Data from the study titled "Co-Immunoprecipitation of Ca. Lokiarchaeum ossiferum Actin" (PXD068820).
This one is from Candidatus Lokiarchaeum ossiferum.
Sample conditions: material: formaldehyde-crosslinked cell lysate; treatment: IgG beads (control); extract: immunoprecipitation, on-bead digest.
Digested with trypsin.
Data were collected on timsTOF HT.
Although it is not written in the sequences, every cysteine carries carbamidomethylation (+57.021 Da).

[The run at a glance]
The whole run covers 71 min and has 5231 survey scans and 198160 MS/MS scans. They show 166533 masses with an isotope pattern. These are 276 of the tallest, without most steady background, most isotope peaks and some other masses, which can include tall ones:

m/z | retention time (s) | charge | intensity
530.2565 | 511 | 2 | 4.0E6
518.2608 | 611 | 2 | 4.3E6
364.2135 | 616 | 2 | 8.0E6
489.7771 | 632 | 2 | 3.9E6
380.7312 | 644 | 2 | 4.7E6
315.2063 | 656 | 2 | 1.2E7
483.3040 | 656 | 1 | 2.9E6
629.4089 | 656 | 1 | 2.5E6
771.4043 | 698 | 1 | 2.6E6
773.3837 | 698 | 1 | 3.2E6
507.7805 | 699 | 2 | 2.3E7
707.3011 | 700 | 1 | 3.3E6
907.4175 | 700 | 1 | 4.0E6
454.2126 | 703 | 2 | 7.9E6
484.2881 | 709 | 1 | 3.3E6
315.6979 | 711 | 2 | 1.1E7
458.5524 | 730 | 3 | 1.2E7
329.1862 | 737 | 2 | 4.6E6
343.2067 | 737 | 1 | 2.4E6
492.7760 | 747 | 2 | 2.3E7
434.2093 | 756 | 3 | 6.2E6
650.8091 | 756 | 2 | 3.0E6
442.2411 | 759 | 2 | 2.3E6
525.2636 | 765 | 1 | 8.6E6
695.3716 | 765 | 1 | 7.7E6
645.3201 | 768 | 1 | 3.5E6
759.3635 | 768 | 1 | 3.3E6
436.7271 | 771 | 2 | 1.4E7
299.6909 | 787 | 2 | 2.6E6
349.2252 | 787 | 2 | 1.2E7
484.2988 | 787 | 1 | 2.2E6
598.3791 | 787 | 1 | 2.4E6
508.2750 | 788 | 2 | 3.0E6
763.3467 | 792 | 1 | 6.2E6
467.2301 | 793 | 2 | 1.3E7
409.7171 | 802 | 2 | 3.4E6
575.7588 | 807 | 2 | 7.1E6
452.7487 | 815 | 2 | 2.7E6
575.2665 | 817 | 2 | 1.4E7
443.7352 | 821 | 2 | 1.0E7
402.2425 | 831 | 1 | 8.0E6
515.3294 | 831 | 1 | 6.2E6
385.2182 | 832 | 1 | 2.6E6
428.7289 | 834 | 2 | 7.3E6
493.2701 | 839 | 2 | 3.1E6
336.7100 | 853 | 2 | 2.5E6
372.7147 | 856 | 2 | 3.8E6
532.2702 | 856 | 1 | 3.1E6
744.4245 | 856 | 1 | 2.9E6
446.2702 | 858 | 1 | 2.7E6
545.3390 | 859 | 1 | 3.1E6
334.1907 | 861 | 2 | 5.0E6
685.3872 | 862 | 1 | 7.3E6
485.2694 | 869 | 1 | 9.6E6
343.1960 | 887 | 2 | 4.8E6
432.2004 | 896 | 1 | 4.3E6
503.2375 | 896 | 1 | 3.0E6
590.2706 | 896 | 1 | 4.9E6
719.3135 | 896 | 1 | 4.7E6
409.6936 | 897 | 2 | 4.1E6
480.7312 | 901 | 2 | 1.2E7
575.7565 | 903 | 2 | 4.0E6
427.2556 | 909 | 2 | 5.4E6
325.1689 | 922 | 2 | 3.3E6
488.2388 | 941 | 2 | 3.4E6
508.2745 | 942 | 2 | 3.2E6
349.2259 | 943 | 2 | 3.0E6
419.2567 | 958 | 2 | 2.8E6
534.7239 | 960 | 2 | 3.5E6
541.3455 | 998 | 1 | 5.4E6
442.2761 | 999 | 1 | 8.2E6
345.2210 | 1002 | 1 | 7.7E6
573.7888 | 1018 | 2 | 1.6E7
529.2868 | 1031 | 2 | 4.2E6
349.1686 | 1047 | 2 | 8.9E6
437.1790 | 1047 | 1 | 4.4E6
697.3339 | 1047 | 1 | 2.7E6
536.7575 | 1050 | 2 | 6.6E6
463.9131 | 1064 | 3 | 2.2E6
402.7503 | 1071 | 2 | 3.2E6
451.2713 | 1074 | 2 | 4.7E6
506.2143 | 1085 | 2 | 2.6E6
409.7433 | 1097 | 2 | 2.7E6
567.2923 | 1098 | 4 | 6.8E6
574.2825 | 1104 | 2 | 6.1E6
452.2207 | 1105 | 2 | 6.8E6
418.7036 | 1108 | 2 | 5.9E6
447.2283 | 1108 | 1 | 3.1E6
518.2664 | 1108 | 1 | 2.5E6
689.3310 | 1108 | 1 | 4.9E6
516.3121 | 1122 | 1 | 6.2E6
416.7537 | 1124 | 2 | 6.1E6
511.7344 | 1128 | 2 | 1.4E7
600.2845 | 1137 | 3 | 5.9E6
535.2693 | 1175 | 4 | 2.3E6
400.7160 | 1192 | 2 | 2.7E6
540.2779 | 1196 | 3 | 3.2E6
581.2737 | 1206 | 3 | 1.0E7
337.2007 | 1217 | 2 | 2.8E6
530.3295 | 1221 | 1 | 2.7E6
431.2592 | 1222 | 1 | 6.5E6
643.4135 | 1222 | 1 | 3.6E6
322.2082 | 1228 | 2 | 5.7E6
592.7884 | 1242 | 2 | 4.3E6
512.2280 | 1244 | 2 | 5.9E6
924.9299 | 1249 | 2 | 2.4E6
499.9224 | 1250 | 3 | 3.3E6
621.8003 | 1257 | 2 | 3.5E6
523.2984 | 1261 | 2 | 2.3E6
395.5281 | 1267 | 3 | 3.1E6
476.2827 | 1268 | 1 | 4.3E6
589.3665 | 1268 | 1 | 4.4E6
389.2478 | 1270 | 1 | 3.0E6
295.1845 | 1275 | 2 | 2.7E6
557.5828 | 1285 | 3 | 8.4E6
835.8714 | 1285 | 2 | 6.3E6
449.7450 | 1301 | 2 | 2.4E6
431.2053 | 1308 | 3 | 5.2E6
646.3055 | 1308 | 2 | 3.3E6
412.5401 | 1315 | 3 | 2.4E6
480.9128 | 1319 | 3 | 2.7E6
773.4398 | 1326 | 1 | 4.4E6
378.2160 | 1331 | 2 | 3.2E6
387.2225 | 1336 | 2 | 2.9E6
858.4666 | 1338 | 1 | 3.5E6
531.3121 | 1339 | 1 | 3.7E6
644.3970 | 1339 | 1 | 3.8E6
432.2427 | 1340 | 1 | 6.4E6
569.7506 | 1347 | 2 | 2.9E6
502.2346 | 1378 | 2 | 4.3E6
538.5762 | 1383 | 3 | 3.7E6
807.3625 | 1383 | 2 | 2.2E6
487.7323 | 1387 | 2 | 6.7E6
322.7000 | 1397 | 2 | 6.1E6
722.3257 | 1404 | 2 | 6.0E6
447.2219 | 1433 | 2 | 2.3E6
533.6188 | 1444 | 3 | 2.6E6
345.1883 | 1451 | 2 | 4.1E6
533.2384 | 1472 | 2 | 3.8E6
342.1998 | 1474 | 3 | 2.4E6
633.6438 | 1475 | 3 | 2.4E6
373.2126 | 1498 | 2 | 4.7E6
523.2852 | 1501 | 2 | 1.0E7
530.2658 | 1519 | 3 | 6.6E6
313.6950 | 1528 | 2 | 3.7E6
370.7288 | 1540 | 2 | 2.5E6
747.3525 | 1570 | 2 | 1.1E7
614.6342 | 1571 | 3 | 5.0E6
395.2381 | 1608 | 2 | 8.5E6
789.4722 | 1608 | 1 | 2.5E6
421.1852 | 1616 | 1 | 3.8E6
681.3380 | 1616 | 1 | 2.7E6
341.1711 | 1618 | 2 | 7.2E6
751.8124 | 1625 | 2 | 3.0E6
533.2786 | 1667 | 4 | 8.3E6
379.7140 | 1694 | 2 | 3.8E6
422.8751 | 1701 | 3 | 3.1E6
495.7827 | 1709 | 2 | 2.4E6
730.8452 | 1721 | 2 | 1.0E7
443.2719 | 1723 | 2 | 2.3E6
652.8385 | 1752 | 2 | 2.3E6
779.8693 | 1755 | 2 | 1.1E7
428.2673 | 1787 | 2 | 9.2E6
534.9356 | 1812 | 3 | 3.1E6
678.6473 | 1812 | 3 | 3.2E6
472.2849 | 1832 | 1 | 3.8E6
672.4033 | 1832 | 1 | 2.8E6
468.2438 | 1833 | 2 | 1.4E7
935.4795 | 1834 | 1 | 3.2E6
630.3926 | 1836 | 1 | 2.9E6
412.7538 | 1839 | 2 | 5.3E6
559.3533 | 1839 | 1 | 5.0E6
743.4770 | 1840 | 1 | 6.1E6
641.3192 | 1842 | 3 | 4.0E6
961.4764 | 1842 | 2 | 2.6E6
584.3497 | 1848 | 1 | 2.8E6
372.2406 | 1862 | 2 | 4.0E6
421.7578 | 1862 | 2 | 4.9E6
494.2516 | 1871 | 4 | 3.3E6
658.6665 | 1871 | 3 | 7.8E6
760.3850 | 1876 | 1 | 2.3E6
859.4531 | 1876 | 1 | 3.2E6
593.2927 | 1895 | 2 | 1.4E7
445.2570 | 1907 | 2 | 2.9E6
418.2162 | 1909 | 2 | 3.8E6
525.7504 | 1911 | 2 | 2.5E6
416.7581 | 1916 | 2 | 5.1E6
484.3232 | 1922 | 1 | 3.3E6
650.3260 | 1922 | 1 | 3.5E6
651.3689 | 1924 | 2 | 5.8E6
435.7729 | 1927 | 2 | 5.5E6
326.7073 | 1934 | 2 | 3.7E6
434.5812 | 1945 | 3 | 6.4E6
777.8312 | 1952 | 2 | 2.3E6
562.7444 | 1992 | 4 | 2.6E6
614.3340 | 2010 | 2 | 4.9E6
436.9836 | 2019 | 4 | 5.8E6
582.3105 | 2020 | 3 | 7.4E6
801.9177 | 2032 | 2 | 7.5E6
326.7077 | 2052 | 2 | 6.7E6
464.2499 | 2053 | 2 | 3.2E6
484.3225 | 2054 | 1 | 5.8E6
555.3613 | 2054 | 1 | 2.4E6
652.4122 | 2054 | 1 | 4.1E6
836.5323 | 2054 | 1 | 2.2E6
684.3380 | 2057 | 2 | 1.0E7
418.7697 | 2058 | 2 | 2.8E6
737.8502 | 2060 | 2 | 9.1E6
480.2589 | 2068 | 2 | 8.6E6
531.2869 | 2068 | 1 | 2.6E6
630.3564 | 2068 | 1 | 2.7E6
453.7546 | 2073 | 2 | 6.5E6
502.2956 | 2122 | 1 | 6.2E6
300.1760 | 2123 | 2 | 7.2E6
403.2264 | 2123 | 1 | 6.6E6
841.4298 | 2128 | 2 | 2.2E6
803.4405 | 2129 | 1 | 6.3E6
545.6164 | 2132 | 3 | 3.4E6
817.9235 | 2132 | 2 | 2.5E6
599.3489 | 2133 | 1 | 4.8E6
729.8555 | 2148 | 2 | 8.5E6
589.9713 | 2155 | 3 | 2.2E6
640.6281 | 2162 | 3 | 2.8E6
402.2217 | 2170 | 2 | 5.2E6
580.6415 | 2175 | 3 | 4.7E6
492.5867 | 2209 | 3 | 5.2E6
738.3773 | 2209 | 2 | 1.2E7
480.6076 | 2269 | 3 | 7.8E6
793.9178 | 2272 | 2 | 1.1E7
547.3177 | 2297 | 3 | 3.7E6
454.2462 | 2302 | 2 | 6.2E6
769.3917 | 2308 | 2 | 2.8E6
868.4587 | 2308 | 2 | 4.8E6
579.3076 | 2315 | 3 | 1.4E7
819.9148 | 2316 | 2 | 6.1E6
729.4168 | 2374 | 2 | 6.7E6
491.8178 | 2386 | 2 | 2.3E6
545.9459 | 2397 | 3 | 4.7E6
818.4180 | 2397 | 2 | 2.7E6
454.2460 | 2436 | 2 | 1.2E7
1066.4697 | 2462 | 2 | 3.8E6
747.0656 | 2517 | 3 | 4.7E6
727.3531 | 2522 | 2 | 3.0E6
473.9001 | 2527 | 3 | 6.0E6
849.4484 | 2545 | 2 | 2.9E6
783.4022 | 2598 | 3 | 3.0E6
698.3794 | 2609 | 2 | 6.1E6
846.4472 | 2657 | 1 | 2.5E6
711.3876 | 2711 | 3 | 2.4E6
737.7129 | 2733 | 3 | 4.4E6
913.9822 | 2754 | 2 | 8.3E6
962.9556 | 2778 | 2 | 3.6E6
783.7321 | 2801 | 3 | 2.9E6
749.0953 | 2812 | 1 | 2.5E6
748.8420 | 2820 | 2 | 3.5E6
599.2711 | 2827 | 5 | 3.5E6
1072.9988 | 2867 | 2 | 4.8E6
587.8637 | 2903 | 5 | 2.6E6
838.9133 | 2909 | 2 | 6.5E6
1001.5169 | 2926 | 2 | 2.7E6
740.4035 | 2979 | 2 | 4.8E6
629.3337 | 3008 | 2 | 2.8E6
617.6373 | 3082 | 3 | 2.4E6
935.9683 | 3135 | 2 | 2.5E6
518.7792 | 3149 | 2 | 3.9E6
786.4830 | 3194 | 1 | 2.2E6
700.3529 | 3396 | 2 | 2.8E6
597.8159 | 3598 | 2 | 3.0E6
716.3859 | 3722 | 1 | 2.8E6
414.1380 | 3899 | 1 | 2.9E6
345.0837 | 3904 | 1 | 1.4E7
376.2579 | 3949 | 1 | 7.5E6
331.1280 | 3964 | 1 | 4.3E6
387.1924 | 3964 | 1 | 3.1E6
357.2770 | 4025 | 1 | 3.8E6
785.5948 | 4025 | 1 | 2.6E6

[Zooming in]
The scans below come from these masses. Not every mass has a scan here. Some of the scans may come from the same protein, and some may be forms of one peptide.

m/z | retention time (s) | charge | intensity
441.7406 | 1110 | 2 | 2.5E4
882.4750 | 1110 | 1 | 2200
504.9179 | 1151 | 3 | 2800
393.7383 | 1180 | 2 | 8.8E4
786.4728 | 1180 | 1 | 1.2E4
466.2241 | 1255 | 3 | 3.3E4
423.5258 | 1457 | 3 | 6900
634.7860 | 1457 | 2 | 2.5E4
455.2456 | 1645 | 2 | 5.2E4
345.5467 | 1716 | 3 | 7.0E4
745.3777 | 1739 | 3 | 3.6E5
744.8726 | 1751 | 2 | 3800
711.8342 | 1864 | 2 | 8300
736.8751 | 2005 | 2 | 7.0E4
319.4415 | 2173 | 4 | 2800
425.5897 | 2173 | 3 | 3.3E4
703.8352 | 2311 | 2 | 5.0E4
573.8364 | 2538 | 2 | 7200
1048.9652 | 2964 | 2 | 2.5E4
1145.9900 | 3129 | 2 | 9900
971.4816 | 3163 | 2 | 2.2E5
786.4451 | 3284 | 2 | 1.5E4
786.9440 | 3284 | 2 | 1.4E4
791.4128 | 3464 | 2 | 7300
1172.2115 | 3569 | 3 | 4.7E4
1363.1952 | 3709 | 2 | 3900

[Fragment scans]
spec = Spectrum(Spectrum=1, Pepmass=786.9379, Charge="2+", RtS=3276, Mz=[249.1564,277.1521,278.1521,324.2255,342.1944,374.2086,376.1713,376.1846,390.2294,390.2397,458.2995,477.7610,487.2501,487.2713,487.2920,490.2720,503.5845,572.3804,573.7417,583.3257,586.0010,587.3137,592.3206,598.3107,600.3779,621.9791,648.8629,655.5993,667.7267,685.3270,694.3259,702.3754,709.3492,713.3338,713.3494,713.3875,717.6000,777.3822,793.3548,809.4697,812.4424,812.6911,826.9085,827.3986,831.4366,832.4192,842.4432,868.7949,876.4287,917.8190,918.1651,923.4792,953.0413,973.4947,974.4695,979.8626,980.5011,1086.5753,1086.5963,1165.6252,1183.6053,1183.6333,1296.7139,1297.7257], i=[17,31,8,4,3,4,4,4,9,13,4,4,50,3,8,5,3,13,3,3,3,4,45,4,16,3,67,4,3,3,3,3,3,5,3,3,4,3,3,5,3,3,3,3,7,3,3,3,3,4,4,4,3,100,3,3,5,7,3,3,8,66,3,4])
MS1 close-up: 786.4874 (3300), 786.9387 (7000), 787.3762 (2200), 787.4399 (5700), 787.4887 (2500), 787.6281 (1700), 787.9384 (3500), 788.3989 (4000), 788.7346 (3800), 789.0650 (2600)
Ions assigned: 249.16: a(2)+, 277.15: b(2)+, 324.23: int LLP, 376.18: y(4)+, 390.24: b(3)+, 487.25: y(10)++, 487.29: b(4)+, 572.38: a(5)+, 592.32: y(12)++, 600.38: b(5)+, 648.86: y(13)++, 702.38: y(7)+, 973.49: y(10)+, 1086.58: y(11)+, 1165.63: y(12)-H2O+, 1183.63: y(12)+, 1296.71: y(13)+, 1297.73: y(13)+ isotope
First choice: YLLPIPSSNVLN[Deamidated]GGK (0.90)

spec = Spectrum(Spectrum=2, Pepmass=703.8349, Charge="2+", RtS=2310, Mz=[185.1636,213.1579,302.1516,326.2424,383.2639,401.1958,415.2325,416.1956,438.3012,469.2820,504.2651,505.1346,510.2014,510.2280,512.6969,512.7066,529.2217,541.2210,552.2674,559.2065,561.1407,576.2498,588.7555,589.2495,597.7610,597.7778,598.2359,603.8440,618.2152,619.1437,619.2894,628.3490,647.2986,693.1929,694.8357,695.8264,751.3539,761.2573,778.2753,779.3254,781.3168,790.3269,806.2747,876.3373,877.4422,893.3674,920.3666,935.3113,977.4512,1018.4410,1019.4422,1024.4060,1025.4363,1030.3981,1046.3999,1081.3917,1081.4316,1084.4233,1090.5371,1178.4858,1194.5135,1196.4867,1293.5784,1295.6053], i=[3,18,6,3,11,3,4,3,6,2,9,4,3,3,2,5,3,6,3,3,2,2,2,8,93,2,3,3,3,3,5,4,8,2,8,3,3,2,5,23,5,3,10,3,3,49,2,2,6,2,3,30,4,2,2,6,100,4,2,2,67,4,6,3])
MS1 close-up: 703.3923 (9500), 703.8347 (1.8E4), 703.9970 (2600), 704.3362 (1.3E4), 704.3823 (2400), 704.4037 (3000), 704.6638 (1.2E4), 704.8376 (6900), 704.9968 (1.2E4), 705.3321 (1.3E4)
Ions assigned: 185.16: a(2)+, 213.16: b(2)+, 302.15: int IGM, 326.24: b(3)+, 383.26: b(4)+, 416.20: int IGMN, 504.27: y(4)+, 505.13: int NCDD, 512.71: y(8)++, 541.22: y(9)++, 588.76: y(10)-H2O++, 589.25: y(10)-NH3++, 597.76: y(10)++, 619.29: y(5)+, 628.35: b(6)+, 647.30: y(11)++, 694.84: parent-H2O++, 779.33: y(6)+, 876.34: y(7)-NH3+, 893.37: y(7)+, 1018.44: b(9)+, 1024.41: y(8)+, 1081.43: y(9)+, 1194.51: y(10)+, 1293.58: y(11)+
First choice: IVIGMNCDDIEK (0.99)

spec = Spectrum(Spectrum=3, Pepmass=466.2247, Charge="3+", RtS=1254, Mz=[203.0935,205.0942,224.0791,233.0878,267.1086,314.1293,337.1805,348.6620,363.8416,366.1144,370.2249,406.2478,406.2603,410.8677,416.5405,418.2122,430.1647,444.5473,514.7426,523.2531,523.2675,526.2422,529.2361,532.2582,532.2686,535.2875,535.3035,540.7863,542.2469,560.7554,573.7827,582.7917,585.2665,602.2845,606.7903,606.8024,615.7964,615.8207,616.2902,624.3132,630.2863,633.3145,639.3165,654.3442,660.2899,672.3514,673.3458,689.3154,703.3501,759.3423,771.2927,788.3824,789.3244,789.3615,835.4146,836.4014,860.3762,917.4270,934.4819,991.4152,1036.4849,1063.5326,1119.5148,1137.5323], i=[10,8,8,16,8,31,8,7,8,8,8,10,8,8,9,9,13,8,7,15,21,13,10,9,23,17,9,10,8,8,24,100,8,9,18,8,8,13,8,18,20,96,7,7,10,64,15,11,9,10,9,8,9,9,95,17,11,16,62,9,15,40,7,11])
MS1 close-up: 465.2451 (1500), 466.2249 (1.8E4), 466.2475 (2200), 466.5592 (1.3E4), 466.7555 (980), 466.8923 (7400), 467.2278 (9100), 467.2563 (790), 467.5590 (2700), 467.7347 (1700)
Ions assigned: 267.11: int HE, 406.25: y(3)+, 418.21: y(6)++, 523.27: y(8)-H2O++, 526.24: int HEMK, 532.27: y(8)++, 535.29: y(4)+, 573.78: y(9)-H2O++, 582.79: y(9)++, 624.31: y(10)-H2O++, 633.31: y(10)++, 654.34: y(5)-H2O+, 672.35: y(5)+, 835.41: y(6)+, 934.48: y(7)+, 991.42: b(8)+, 1063.53: y(8)+
First choice: MTTEVYHEMKK (0.99)

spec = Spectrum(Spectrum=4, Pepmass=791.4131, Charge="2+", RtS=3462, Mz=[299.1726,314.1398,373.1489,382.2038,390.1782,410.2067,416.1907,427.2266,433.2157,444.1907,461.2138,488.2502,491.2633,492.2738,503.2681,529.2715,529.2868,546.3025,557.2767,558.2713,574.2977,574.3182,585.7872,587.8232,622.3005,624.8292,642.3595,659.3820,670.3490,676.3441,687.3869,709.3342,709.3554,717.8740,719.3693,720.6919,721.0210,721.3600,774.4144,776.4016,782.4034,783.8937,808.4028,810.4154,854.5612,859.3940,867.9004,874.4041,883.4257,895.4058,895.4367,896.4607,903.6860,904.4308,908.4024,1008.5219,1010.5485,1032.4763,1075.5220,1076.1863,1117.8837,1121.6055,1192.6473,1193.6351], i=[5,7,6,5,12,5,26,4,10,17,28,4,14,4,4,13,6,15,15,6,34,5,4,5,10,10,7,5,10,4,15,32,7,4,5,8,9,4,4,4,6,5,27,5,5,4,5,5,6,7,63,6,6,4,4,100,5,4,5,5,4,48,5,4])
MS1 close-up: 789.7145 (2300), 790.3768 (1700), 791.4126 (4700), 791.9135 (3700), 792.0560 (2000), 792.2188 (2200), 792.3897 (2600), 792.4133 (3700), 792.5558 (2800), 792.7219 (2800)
Ions assigned: 299.17: int NAI, 373.15: b(4)-NH3+, 390.18: b(4)+, 433.22: a(5)+, 444.19: b(5)-NH3+, 461.21: b(5)+, 491.26: y(4)+, 546.30: a(6)+, 557.28: b(6)-NH3+, 574.30: b(6)+, 587.82: y(11)-H2O++, 622.30: y(5)+, 659.38: a(7)+, 670.35: b(7)-NH3+, 687.39: b(7)+, 709.33: y(6)+, 709.36: y(14)-NH3++, 717.87: y(14)++, 774.41: b(8)+, 782.40: parent-H2O++, 808.40: y(7)+, 895.44: y(8)+, 1008.52: y(9)+, 1121.61: y(10)+, 1192.65: y(11)+
First choice: FGANAILSVSMCALK (0.99)

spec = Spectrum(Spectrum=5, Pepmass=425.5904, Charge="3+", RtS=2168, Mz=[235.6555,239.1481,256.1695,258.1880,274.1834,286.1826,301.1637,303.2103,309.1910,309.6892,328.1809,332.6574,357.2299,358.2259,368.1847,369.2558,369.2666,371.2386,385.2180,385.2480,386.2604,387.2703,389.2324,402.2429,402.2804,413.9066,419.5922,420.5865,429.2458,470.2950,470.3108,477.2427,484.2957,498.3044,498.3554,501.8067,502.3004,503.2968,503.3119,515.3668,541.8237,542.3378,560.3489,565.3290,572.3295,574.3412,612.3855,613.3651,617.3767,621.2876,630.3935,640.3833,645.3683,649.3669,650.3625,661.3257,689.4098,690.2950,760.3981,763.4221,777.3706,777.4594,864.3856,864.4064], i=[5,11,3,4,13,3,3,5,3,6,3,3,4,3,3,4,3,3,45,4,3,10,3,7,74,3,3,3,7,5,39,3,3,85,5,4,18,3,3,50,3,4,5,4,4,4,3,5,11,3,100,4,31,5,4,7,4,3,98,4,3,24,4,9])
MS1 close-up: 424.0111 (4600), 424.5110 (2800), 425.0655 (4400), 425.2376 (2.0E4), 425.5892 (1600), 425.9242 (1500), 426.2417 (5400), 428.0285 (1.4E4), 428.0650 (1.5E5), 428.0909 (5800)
Ions assigned: 239.15: b(2)-NH3+, 258.19: y(4)++, 286.18: y(2)-NH3+, 303.21: y(2)+, 357.23: a(3)+, 385.22: b(3)+, 389.23: y(6)++, 402.28: y(3)+, 419.59: parent-H2O+++, 470.31: a(4)+, 498.30: b(4)+, 515.37: y(4)+, 612.39: y(5)-H2O+, 613.37: y(5)-NH3+, 617.38: a(5)+, 630.39: y(5)+, 645.37: b(5)+, 760.40: b(6)+, 777.46: y(6)+
First choice: VREIFDIVRK (0.99)

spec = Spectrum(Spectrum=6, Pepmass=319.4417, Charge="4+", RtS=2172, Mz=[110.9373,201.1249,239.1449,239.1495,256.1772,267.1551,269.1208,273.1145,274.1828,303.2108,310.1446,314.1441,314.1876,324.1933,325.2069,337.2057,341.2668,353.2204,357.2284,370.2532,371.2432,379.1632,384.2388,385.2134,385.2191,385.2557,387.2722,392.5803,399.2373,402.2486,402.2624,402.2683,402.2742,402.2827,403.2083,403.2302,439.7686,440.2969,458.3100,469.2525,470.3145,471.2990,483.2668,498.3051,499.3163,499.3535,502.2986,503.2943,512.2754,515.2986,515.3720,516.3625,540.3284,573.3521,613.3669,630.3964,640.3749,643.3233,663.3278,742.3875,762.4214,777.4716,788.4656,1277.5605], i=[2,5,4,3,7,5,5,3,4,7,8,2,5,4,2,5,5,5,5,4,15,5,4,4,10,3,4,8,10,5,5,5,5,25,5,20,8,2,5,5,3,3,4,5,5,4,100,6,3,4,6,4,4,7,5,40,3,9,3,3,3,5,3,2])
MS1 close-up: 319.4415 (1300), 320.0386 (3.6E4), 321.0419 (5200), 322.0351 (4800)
Same neutral mass as scan 5, in a different charge state and at about the same time. The peaks in common include that scan's b(3)+, b(4)+, y(2)+, y(3)+, y(4)+, y(5)+ and y(6)+.
Ions assigned: 239.15: b(2)-NH3+, 256.18: b(2)+, 303.21: y(2)+, 314.19: b(5)-H2O++, 357.23: a(3)+, 385.22: b(3)+, 385.26: y(3)-NH3+, 399.24: int REI, 402.28: y(3)+, 498.31: b(4)+, 515.37: y(4)+, 613.37: y(5)-NH3+, 630.40: y(5)+, 742.39: b(6)-H2O+, 777.47: y(6)+
First choice: VREIFDIVRK (0.99)

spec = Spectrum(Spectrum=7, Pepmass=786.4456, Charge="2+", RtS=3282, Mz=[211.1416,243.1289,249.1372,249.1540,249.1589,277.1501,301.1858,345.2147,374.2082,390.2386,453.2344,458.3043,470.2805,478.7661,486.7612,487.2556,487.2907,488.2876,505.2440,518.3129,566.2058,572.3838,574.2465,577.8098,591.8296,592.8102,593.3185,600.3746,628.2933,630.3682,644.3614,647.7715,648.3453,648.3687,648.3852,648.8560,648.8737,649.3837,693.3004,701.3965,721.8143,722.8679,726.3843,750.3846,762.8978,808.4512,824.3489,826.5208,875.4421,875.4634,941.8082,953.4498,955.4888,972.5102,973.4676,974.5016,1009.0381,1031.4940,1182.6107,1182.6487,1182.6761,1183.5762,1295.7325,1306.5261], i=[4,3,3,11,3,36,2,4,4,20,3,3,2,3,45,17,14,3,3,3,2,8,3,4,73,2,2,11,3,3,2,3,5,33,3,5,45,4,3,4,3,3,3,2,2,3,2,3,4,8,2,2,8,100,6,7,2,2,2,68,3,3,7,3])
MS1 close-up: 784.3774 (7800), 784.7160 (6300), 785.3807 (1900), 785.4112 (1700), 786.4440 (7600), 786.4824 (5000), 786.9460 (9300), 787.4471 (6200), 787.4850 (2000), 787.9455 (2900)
Relative to scan 1, the neutral mass is about 0.98 Da lighter. Recurring here: scan 1's b(2)+, b(3)+, b(4)+ and b(5)+. Moved by the same mass, divided by the ion's charge: that scan's y(7)+ to 701.40, y(10)+ to 972.51, y(10)++ to 486.76, y(12)+ to 1182.65, y(12)++ to 591.83.
Ions assigned: 249.16: a(2)+, 277.15: b(2)+, 390.24: b(3)+, 486.76: y(10)++, 487.29: b(4)+, 488.29: y(5)+, 572.38: a(5)+, 591.83: y(12)++, 600.37: b(5)+, 648.37: y(13)++, 648.87: y(13)++ isotope, 701.40: y(7)+, 875.46: y(9)+, 955.49: y(10)-NH3+, 972.51: y(10)+, 1182.65: y(12)+, 1295.73: y(13)+
First choice: YLLPIPSSNVLNGGK (0.99)

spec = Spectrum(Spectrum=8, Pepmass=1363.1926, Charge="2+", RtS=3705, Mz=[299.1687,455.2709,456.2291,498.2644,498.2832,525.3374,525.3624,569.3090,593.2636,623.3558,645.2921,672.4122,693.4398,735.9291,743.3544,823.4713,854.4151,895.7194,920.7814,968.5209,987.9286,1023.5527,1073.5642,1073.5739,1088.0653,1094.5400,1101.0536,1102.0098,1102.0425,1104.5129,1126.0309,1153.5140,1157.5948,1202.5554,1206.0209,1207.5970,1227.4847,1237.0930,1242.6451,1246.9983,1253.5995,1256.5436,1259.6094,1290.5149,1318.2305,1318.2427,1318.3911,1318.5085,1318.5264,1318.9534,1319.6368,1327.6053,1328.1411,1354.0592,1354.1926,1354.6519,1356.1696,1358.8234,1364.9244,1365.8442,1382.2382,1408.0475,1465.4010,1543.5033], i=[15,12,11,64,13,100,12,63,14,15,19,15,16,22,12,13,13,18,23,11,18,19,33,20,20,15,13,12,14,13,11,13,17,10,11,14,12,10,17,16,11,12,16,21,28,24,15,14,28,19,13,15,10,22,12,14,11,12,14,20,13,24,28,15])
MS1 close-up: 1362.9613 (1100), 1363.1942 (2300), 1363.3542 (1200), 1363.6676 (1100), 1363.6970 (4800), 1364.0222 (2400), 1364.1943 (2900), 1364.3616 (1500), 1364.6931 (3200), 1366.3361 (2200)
Ions assigned: 498.26: y(4)+, 525.34: b(5)+, 569.31: y(5)+, 693.44: b(7)+, 1023.55: b(10)+, 1101.05: y(20)++, 1157.59: y(21)++, 1242.65: y(23)++, 1354.19: parent-H2O++
First choice: LQAVLPAESNFYNPVDIIGDAPPER (0.90)

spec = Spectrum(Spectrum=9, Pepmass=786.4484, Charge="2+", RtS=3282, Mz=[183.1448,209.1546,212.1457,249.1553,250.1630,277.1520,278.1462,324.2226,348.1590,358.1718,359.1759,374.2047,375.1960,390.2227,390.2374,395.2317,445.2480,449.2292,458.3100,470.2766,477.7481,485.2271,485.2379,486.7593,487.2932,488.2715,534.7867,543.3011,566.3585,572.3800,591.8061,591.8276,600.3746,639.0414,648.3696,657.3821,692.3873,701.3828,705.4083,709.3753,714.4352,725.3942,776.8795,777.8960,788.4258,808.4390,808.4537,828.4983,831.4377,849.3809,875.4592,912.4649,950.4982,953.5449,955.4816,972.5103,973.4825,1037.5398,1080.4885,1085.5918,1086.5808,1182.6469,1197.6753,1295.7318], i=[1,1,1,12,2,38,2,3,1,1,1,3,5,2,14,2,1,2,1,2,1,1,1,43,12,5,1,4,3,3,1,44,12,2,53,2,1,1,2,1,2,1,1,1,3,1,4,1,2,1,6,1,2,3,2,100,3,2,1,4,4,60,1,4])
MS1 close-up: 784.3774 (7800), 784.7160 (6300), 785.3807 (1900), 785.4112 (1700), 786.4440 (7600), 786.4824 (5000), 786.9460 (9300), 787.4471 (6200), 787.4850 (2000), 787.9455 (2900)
The same precursor as scan 7 and at about the same time. Recurring here: scan 7's b(5)+, y(9)+, y(10)+, y(10)++, y(12)+, y(12)++, y(13)+ and y(13)++.
Ions assigned: 277.15: b(2)+, 358.17: y(4)-NH3+, 375.20: y(4)+, 390.24: b(3)+, 395.23: int PIPS, 485.24: int PSSNV, 486.76: y(10)++, 487.29: b(4)+, 534.79: y(11)-NH3++, 543.30: y(11)++, 572.38: a(5)+, 591.83: y(12)++, 600.37: b(5)+, 648.37: y(13)++, 788.43: y(8)+, 875.46: y(9)+, 955.48: y(10)-NH3+, 972.51: y(10)+, 1085.59: y(11)+, 1182.65: y(12)+, 1295.73: y(13)+
First choice: YLLPIPSSNVLNGGK (0.99)

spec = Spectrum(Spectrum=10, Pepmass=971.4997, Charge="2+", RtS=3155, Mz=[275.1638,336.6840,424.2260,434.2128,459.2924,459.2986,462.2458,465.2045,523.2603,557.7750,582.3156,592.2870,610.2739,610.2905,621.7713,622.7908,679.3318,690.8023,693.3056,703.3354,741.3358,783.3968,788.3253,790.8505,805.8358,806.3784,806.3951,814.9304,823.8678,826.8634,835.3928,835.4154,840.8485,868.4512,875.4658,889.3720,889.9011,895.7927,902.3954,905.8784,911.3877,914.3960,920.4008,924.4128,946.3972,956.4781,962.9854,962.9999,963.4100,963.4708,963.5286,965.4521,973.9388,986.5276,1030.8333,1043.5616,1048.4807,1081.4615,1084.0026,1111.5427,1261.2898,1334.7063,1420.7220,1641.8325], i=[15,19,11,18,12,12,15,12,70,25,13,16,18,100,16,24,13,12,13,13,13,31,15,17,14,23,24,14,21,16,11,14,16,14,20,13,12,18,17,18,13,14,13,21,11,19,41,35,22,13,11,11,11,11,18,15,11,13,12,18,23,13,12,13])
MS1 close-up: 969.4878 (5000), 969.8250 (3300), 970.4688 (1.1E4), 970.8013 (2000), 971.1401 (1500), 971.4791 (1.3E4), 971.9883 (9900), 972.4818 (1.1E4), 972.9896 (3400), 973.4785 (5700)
Ions assigned: 459.29: y(5)+, 523.26: b(6)+, 592.29: b(7)-H2O+, 610.29: b(7)+, 621.77: b(12)++, 835.42: b(9)+, 962.99: parent-NH3++
First choice: HAGGSLSPQEFMIQAIGAK (0.90)

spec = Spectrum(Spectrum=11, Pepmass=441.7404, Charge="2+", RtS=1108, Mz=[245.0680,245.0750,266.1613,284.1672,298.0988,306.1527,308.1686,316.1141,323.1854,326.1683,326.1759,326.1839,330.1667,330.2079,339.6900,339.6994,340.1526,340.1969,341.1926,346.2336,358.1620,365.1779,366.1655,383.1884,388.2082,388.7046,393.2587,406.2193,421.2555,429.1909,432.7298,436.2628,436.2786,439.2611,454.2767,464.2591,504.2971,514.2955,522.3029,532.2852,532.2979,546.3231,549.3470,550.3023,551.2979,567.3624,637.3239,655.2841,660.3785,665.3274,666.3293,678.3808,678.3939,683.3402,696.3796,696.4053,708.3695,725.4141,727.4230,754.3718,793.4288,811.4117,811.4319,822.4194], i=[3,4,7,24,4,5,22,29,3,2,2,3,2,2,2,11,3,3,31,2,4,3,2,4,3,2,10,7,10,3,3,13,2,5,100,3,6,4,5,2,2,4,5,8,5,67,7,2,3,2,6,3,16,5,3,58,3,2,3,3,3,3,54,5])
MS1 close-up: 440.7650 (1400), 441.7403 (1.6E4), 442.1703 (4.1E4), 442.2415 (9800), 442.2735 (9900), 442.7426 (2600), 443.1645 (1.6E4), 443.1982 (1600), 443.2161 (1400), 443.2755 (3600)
Ions assigned: 245.08: int DE, 266.16: y(2)-H2O+, 316.11: b(3)+, 323.19: y(3)-H2O+, 339.70: y(6)-H2O++, 340.15: int DEI-H2O, 341.19: y(3)+, 358.16: int DEI, 406.22: y(7)++, 421.26: int ILGH, 432.73: parent-H2O++, 454.28: y(4)+, 567.36: y(5)+, 678.39: y(6)-H2O+, 696.41: y(6)+, 811.43: y(7)+
First choice: ADEILGHK (0.99)

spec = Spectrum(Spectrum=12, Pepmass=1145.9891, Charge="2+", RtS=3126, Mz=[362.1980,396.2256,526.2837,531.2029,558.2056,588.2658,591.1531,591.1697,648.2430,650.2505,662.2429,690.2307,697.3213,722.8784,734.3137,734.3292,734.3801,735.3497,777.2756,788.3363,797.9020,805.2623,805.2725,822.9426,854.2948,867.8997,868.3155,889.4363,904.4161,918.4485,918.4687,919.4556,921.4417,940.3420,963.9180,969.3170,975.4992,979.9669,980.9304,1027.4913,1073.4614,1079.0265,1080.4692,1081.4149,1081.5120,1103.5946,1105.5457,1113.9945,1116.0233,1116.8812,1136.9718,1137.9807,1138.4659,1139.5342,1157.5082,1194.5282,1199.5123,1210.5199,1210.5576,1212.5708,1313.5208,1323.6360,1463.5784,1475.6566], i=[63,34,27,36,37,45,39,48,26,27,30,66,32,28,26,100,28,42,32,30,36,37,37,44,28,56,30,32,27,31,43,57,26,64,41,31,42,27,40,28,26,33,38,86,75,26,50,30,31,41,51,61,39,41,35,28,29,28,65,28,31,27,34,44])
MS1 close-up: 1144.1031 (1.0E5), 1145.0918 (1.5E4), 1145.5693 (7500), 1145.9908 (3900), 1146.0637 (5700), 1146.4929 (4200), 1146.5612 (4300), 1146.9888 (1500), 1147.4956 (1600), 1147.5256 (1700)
Ions assigned: 362.20: y(3)+, 588.27: y(5)-H2O+, 591.17: b(5)+, 662.24: a(6)+, 690.23: b(6)+, 734.33: y(6)+, 788.34: y(7)-NH3+, 805.26: b(7)+, 918.45: y(8)+, 1081.41: b(9)+, 1081.51: y(9)+, 1136.97: parent-H2O++, 1210.56: y(10)+, 1323.64: y(11)+
First choice: CDADEVDYIEYLAQDENTK (0.99)

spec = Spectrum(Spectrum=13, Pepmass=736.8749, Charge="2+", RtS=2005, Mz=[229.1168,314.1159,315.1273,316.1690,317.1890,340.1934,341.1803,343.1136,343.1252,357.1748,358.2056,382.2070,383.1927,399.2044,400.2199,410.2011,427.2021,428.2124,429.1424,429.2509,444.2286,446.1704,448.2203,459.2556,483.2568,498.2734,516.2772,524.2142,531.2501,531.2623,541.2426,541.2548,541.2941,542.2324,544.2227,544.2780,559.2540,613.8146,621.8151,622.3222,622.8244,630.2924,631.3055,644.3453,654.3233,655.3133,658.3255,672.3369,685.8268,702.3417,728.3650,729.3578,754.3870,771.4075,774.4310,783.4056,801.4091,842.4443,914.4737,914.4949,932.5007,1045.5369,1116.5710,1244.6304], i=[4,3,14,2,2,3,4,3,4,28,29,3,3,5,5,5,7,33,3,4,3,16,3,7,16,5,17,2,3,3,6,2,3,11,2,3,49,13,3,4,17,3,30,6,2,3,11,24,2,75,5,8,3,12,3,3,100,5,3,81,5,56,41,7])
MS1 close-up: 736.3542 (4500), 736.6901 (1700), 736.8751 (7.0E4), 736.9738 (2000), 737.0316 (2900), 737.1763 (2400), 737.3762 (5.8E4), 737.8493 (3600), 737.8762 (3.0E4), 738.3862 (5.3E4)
Ions assigned: 229.12: b(2)+, 315.13: int DQA, 316.17: int AMI, 341.18: y(3)-NH3+, 357.17: b(3)+, 358.21: y(3)+, 400.22: a(4)+, 410.20: b(4)-H2O+, 428.21: b(4)+, 444.23: int QAMI, 446.17: int DQAM, 459.26: y(4)+, 516.28: y(5)+, 531.26: a(5)+, 541.24: b(5)-H2O+, 542.23: b(5)-NH3+, 559.25: b(5)+, 613.81: y(12)-H2O++, 622.82: y(12)++, 631.31: y(6)+, 644.35: a(6)+, 654.32: b(6)-H2O+, 655.31: b(6)-NH3+, 672.34: b(6)+, 702.34: y(7)+, 728.37: parent-NH3++, 754.39: b(7)-NH3+, 771.41: b(7)+, 783.41: y(8)-H2O+, 801.41: y(8)+, 842.44: b(8)+, 914.49: y(9)+, 1045.54: y(10)+, 1116.57: y(11)+, 1244.63: y(12)+
First choice: IDQAMIVADGTPNK (0.99)

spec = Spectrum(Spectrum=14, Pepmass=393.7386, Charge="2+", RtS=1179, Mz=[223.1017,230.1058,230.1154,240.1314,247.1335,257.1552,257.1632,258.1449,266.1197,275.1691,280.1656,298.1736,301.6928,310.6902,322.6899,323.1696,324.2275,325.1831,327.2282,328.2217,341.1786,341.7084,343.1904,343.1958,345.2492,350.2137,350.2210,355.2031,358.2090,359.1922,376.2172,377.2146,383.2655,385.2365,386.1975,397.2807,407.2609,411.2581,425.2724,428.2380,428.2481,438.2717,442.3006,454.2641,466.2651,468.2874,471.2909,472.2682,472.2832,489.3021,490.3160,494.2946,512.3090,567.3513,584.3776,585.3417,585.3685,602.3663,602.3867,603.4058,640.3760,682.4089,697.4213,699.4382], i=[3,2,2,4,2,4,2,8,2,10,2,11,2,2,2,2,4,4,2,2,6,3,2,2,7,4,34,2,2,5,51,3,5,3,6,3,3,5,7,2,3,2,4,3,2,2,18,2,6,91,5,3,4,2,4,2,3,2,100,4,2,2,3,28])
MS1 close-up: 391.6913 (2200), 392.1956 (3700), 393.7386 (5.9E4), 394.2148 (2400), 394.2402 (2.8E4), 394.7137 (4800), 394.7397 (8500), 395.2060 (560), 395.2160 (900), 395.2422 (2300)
Ions assigned: 258.14: y(2)-NH3+, 275.17: y(2)+, 280.17: b(3)-H2O+, 298.17: b(3)+, 301.69: y(5)++, 324.23: int PII, 325.18: int ITQ-H2O, 328.22: int IIT, 341.71: y(6)-NH3++, 343.20: int ITQ, 350.22: y(6)++, 358.21: y(3)-H2O+, 359.19: y(3)-NH3+, 376.22: y(3)+, 383.27: a(4)+, 411.26: b(4)+, 425.27: int PIIT, 471.29: y(4)-H2O+, 472.28: y(4)-NH3+, 489.30: y(4)+, 494.29: b(5)-H2O+, 512.31: b(5)+, 584.38: y(5)-H2O+, 585.37: y(5)-NH3+, 602.39: y(5)+, 640.38: b(6)+, 682.41: y(6)-NH3+, 699.44: y(6)+
First choice: SPIITQK (0.99)

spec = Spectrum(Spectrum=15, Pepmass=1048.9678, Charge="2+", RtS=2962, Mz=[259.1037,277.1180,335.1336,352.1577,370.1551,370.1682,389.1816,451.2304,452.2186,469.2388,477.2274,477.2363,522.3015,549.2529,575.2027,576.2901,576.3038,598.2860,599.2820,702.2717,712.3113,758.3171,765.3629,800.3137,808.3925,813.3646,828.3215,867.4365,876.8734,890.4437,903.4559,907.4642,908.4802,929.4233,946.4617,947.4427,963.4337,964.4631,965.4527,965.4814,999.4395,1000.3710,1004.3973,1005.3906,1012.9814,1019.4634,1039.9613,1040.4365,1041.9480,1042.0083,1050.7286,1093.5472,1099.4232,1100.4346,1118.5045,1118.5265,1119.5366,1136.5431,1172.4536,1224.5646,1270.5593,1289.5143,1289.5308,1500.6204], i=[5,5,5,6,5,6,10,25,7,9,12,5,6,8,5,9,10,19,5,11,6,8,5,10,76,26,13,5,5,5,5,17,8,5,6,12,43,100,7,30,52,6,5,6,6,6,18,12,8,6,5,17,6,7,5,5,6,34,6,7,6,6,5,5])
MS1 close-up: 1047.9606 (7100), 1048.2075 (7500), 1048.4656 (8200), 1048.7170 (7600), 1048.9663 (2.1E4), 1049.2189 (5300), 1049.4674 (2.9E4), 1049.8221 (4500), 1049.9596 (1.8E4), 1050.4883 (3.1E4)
Ions assigned: 352.16: b(4)-H2O+, 370.17: b(4)+, 451.23: b(5)-H2O+, 452.22: b(5)-NH3+, 469.24: b(5)+, 522.30: y(4)+, 598.29: b(6)+, 758.32: b(7)+, 808.39: y(7)+, 890.44: y(8)-NH3+, 907.46: y(8)+, 963.43: y(16)++, 1004.40: b(9)+, 1039.96: parent-H2O++, 1040.44: parent-NH3++, 1093.55: y(9)+, 1172.45: b(10)-H2O+, 1224.56: y(10)+, 1289.53: b(11)+
First choice: GNPTVECDMWVGDNTFVR (0.99)

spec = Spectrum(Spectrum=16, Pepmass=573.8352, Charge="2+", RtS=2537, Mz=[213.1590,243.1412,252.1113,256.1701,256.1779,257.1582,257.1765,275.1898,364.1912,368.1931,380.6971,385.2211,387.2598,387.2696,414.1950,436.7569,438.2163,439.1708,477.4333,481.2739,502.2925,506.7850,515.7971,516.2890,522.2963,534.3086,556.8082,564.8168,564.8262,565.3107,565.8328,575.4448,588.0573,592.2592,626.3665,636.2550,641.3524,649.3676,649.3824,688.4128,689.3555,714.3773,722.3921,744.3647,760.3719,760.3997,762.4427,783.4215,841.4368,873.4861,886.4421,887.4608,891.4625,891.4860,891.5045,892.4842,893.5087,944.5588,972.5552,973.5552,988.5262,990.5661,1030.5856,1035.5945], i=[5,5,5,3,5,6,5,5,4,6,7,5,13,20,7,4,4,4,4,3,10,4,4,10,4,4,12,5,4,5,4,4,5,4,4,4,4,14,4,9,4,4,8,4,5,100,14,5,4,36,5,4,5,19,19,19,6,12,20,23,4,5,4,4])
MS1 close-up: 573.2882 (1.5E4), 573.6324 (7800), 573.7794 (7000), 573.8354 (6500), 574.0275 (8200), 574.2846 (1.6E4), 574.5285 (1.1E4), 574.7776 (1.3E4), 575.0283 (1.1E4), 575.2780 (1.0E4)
Relative to scan 5, the neutral mass is about 128.09 Da lighter. The peaks in common include that scan's b(3)+ and b(6)+. Moved by the same mass: that scan's y(4)+ to 387.27 (y(3)+ here), y(5)+ to 502.29 (y(4)+ here), y(6)+ to 649.37 (y(5)+ here).
Ions assigned: 213.16: int IV, 243.14: y(4)-NH3++, 256.18: b(2)+, 257.16: y(2)-NH3+, 368.19: b(3)-NH3+, 380.70: b(6)++, 385.22: b(3)+, 387.27: y(3)+, 481.27: b(4)-NH3+, 502.29: y(4)+, 515.80: y(8)-NH3++, 564.83: parent-H2O++, 565.31: parent-NH3++, 649.37: y(5)+, 760.40: b(6)+, 762.44: y(6)+, 873.49: b(7)+, 891.49: y(7)+, 892.48: y(7)+ isotope, 944.56: a(8)+, 972.56: b(8)+, 973.56: b(8)+ isotope, 1030.59: y(8)-NH3+
First choice: VREIFDIVR (0.99)

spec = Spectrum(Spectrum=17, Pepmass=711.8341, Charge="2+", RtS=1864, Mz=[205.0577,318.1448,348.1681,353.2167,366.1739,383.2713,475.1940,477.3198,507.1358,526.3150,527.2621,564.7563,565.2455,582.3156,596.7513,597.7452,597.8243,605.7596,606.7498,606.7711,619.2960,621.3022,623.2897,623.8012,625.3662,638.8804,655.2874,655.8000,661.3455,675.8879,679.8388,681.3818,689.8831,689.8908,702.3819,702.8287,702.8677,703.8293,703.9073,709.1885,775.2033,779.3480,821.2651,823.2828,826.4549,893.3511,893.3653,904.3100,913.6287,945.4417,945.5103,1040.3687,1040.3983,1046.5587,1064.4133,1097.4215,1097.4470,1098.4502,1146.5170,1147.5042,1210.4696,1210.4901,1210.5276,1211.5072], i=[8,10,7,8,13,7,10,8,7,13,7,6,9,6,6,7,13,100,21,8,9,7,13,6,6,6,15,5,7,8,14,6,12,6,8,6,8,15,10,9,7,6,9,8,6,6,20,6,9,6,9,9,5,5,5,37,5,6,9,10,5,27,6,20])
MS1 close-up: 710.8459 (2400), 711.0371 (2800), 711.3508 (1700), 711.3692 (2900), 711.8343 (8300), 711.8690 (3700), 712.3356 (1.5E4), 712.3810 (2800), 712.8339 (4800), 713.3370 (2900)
Against scan 2, this peptide measures about 16.00 Da heavier. The peaks in common include scan 2's b(4)+, y(5)+ and y(7)+. Shifted by that mass, divided by the ion's charge: that scan's y(8)+ to 1040.40, y(9)+ to 1097.42, y(10)+ to 1210.49, y(10)++ to 605.76, y(11)++ to 655.29.
Ions assigned: 318.14: int IGM[Oxidation], 383.27: b(4)+, 596.75: y(10)-H2O++, 605.76: y(10)++, 619.30: y(5)+, 623.29: y(11)-CH4SO++, 655.29: y(11)++, 702.83: parent-H2O++, 893.37: y(7)+, 1040.40: y(8)+, 1097.42: y(9)+, 1147.50: b(10)+, 1210.49: y(10)+
First choice: IVIGM[Oxidation]NCDDIEK (0.99)

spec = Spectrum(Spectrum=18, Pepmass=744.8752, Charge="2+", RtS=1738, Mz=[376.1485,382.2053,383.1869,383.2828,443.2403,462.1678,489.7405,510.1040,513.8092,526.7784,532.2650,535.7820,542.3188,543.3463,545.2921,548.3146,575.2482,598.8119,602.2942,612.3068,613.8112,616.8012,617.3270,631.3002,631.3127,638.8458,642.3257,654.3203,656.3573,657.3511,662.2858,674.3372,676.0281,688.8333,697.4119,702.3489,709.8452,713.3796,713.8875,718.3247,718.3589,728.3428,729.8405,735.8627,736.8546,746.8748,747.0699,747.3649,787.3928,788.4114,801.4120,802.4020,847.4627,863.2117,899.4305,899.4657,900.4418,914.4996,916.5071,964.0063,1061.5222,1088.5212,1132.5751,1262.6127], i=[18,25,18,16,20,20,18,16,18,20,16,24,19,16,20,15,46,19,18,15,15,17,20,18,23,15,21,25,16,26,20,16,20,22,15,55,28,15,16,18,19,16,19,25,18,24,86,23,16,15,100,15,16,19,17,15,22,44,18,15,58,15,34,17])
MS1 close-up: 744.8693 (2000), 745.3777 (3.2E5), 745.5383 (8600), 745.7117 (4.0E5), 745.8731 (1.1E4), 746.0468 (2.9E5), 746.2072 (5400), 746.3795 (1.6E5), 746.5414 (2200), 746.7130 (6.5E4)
Compared with scan 13, this peptide measures about 16.00 Da heavier. The peaks in common include that scan's y(6)+, y(7)+, y(8)+ and y(9)+. Moved by the same mass: scan 13's b(5)+ to 575.25, b(7)+ to 787.39, y(10)+ to 1061.52, y(11)+ to 1132.58.
Ions assigned: 462.17: int DQAM[Oxidation], 575.25: b(5)+, 631.30: y(6)+, 702.35: y(7)+, 735.86: parent-H2O++, 787.39: b(7)+, 801.41: y(8)+, 914.50: y(9)+, 1061.52: y(10)+, 1132.58: y(11)+
First choice: IDQAM[Oxidation]IVADGTPNK (0.90)

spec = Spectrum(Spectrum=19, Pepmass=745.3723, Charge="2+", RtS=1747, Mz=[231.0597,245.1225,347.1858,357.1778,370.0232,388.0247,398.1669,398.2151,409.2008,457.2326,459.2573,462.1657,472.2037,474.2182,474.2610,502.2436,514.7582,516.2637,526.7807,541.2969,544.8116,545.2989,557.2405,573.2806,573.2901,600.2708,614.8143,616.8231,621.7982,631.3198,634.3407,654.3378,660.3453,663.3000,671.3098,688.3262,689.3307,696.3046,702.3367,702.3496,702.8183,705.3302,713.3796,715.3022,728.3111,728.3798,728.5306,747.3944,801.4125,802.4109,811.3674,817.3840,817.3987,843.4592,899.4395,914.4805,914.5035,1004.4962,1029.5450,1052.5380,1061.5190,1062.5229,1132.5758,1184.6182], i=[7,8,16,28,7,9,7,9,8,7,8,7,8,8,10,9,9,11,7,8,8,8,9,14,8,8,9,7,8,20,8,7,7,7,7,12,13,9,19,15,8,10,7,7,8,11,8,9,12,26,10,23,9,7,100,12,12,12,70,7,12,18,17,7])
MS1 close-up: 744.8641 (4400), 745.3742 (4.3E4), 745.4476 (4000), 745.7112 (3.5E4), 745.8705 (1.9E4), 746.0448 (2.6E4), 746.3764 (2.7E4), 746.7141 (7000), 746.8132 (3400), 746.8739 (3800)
Ions assigned: 357.18: b(3)+, 459.26: y(4)+, 557.24: b(5)-H2O+, 671.31: b(6)-NH3+, 688.33: b(6)+, 689.33: b(6)+ isotope, 702.34: y(7)+, 801.41: y(8)+, 802.41: y(8)+ isotope, 914.50: y(9)+, 1061.52: y(10)+, 1062.52: y(10)+ isotope, 1132.58: y(11)+
First choice: IDQAM[Oxidation]IVADGTPNK picked at isotope +1 (0.90)

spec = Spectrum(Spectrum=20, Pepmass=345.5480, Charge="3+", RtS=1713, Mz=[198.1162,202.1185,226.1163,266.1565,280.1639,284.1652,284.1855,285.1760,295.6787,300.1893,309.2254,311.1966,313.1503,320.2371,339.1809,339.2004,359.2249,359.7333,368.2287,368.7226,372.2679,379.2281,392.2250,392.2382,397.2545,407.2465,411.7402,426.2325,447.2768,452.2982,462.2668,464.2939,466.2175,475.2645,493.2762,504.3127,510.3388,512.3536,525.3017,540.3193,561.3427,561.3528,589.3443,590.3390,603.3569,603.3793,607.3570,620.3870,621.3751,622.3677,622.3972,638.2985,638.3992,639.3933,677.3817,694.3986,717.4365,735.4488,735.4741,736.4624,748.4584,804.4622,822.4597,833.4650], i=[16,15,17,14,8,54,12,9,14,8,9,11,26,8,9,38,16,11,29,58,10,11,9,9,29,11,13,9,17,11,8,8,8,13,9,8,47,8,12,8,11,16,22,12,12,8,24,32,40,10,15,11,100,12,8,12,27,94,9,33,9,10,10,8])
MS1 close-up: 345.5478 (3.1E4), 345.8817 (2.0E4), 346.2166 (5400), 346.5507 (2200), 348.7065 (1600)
Ions assigned: 300.19: b(3)+, 313.15: int SPQ, 339.20: int PQI, 368.23: y(6)++, 397.25: y(3)+, 411.74: y(7)++, 426.23: int SPQI, 510.34: y(4)+, 525.30: b(5)+, 589.34: int PQIIH, 621.38: y(5)-NH3+, 735.45: y(6)+
First choice: IVSPQIIHK (0.98)

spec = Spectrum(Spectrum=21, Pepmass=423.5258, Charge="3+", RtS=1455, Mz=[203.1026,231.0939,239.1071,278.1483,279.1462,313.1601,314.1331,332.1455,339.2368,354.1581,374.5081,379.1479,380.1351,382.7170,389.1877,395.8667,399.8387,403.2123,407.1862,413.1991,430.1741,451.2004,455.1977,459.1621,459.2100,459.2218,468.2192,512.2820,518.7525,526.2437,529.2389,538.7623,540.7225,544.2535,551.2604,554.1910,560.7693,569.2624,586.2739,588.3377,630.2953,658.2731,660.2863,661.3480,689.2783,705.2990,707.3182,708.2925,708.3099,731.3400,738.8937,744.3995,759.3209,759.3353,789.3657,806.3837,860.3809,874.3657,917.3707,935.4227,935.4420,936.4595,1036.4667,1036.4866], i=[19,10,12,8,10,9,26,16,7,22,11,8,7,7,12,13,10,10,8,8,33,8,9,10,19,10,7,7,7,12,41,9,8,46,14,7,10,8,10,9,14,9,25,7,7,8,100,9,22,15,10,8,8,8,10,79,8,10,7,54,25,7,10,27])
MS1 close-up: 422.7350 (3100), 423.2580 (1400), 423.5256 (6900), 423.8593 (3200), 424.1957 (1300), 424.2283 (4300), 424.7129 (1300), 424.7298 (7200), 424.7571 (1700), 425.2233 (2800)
Relative to scan 3, this peptide measures about 128.10 Da lighter. Shifted by that mass, divided by the ion's charge: scan 3's y(3)+ to 278.15 (y(2)+ here), y(5)+ to 544.25 (y(4)+ here), y(6)+ to 707.32 (y(5)+ here), y(6)++ to 354.16 (y(5)++ here), y(7)+ to 806.38 (y(6)+ here).
Ions assigned: 203.10: int TT, 278.15: y(2)+, 314.13: int TTE-H2O, 332.15: int TTE, 354.16: y(5)++, 389.19: y(3)-H2O+, 430.17: int YHE, 459.21: y(7)-H2O++, 468.22: y(7)++, 526.24: y(4)-H2O+, 529.24: int EVYH, 544.25: y(4)+, 569.26: y(9)++, 707.32: y(5)+, 789.37: y(6)-NH3+, 806.38: y(6)+, 935.42: y(7)+, 1036.49: y(8)+
First choice: MTTEVYHEMK (0.99)

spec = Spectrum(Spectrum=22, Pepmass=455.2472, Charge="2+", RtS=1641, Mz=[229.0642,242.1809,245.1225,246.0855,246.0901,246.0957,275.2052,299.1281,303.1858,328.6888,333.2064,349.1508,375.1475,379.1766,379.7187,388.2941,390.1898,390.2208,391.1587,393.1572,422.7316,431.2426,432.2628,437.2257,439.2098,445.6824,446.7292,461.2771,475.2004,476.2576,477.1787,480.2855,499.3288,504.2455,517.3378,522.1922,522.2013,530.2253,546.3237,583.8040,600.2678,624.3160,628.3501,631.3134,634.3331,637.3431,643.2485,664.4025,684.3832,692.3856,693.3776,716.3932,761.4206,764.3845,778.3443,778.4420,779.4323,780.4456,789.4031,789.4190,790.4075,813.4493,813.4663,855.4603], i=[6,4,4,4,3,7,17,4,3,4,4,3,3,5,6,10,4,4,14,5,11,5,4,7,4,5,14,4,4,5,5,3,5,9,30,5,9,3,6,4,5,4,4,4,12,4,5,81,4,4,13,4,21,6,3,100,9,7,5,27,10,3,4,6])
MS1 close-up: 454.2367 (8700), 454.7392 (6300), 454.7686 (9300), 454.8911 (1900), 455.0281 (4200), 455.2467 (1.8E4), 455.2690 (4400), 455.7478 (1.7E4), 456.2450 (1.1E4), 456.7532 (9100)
Ions assigned: 229.06: b(2)-NH3+, 246.09: b(2)+, 275.21: y(2)+, 375.15: b(3)-H2O+, 388.29: y(3)+, 391.16: int NFE, 393.16: b(3)+, 446.73: parent-NH3++, 499.33: y(4)-H2O+, 504.25: int NFEI, 517.34: y(4)+, 522.20: b(4)+, 664.40: y(5)+, 761.42: y(6)-NH3+, 778.44: y(6)+
First choice: MNFEIKK (0.98)

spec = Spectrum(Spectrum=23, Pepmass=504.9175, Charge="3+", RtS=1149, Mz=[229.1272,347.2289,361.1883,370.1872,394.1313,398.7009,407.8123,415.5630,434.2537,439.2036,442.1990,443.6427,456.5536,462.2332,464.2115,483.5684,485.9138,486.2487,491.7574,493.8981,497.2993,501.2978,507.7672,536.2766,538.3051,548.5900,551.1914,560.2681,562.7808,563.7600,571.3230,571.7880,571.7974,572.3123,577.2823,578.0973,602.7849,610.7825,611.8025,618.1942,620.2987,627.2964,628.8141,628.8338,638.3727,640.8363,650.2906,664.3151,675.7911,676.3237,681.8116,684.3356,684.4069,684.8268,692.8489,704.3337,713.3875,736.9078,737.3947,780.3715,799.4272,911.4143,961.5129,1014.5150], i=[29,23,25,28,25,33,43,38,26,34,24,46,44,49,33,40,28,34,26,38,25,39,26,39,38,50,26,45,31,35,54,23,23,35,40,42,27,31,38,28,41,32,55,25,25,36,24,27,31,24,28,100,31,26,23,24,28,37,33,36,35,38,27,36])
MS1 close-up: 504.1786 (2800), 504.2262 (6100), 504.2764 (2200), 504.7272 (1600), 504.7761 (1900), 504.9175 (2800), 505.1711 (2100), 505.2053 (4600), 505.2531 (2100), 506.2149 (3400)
Ions assigned: 229.13: a(3)+, 347.23: y(3)+, 434.25: y(4)+, 462.23: y(12)+++, 485.91: y(13)+++, 486.25: y(13)+++ isotope, 507.77: y(9)++, 562.78: y(10)-H2O++, 571.32: y(5)+, 571.80: y(10)++, 620.30: y(11)-NH3++, 628.81: y(11)++, 684.34: y(12)-NH3++, 684.41: y(6)+, 692.85: y(12)++, 799.43: y(7)+, 1014.52: y(9)+
First choice: GAQNQTNDIHSISK (0.99)

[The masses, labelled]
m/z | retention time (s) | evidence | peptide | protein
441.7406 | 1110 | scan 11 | ADEILGHK | Acetate--CoA ligase [ADP-forming] I (A0ABY6HPG9)
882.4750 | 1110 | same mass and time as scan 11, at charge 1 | ADEILGHK | Acetate--CoA ligase [ADP-forming] I (A0ABY6HPG9)
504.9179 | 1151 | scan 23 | GAQNQTNDIHSISK | Methyl-accepting chemotaxis protein (A0ABY6HYQ1)
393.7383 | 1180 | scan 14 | SPIITQK | Acetate--CoA ligase [ADP-forming] I (A0ABY6HPG9)
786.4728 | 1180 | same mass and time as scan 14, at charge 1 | SPIITQK | Acetate--CoA ligase [ADP-forming] I (A0ABY6HPG9)
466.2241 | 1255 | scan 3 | MTTEVYHEMKK | eno
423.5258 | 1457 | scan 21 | MTTEVYHEMK | eno
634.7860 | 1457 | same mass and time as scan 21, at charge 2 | MTTEVYHEMK | eno
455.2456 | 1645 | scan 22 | MNFEIKK | eno
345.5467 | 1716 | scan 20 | IVSPQIIHK | Acetate--CoA ligase [ADP-forming] I (A0ABY6HPG9)
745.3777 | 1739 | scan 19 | IDQAM[Oxidation]IVADGTPNK picked at isotope +1 | eno
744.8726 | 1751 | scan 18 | IDQAM[Oxidation]IVADGTPNK | eno
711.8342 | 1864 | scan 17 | IVIGM[Oxidation]NCDDIEK | eno
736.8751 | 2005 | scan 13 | IDQAMIVADGTPNK | eno
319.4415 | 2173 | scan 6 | VREIFDIVRK | Acetate--CoA ligase [ADP-forming] I (A0ABY6HPG9)
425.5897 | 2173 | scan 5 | VREIFDIVRK | Acetate--CoA ligase [ADP-forming] I (A0ABY6HPG9)
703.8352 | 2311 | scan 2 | IVIGMNCDDIEK | eno
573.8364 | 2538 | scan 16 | VREIFDIVR | Acetate--CoA ligase [ADP-forming] I (A0ABY6HPG9)
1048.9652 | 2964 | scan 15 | GNPTVECDMWVGDNTFVR | eno
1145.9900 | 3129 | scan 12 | CDADEVDYIEYLAQDENTK | Acetate--CoA ligase [ADP-forming] I (A0ABY6HPG9)
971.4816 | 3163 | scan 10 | HAGGSLSPQEFMIQAIGAK | eno
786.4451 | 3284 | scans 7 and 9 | YLLPIPSSNVLNGGK | eno
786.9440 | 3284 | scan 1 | YLLPIPSSNVLN[Deamidated]GGK | eno
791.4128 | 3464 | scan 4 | FGANAILSVSMCALK | eno
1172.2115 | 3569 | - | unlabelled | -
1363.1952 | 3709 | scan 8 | LQAVLPAESNFYNPVDIIGDAPPER | Acetate--CoA ligase [ADP-forming] I (A0ABY6HPG9)

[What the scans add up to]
- Scans 1, 2, 3, 4, 7, 9, 10, 13, 15, 17, 18, 19, 21 and 22: 9 peptides of Enolase (eno, A0ABY6HQ76). These scans cover residues 1-7, 18-35, 78-103, 106-120, 146-179 and 187-197 of its 436 residues.
- Scans 5, 6, 8, 11, 12, 14, 16 and 20: 7 peptides of Acetate--CoA ligase [ADP-forming] I (NEF87_001703, A0ABY6HPG9). These scans cover residues 54-61, 192-210, 338-362, 459-465, 477-486 and 535-543 of its 714 residues.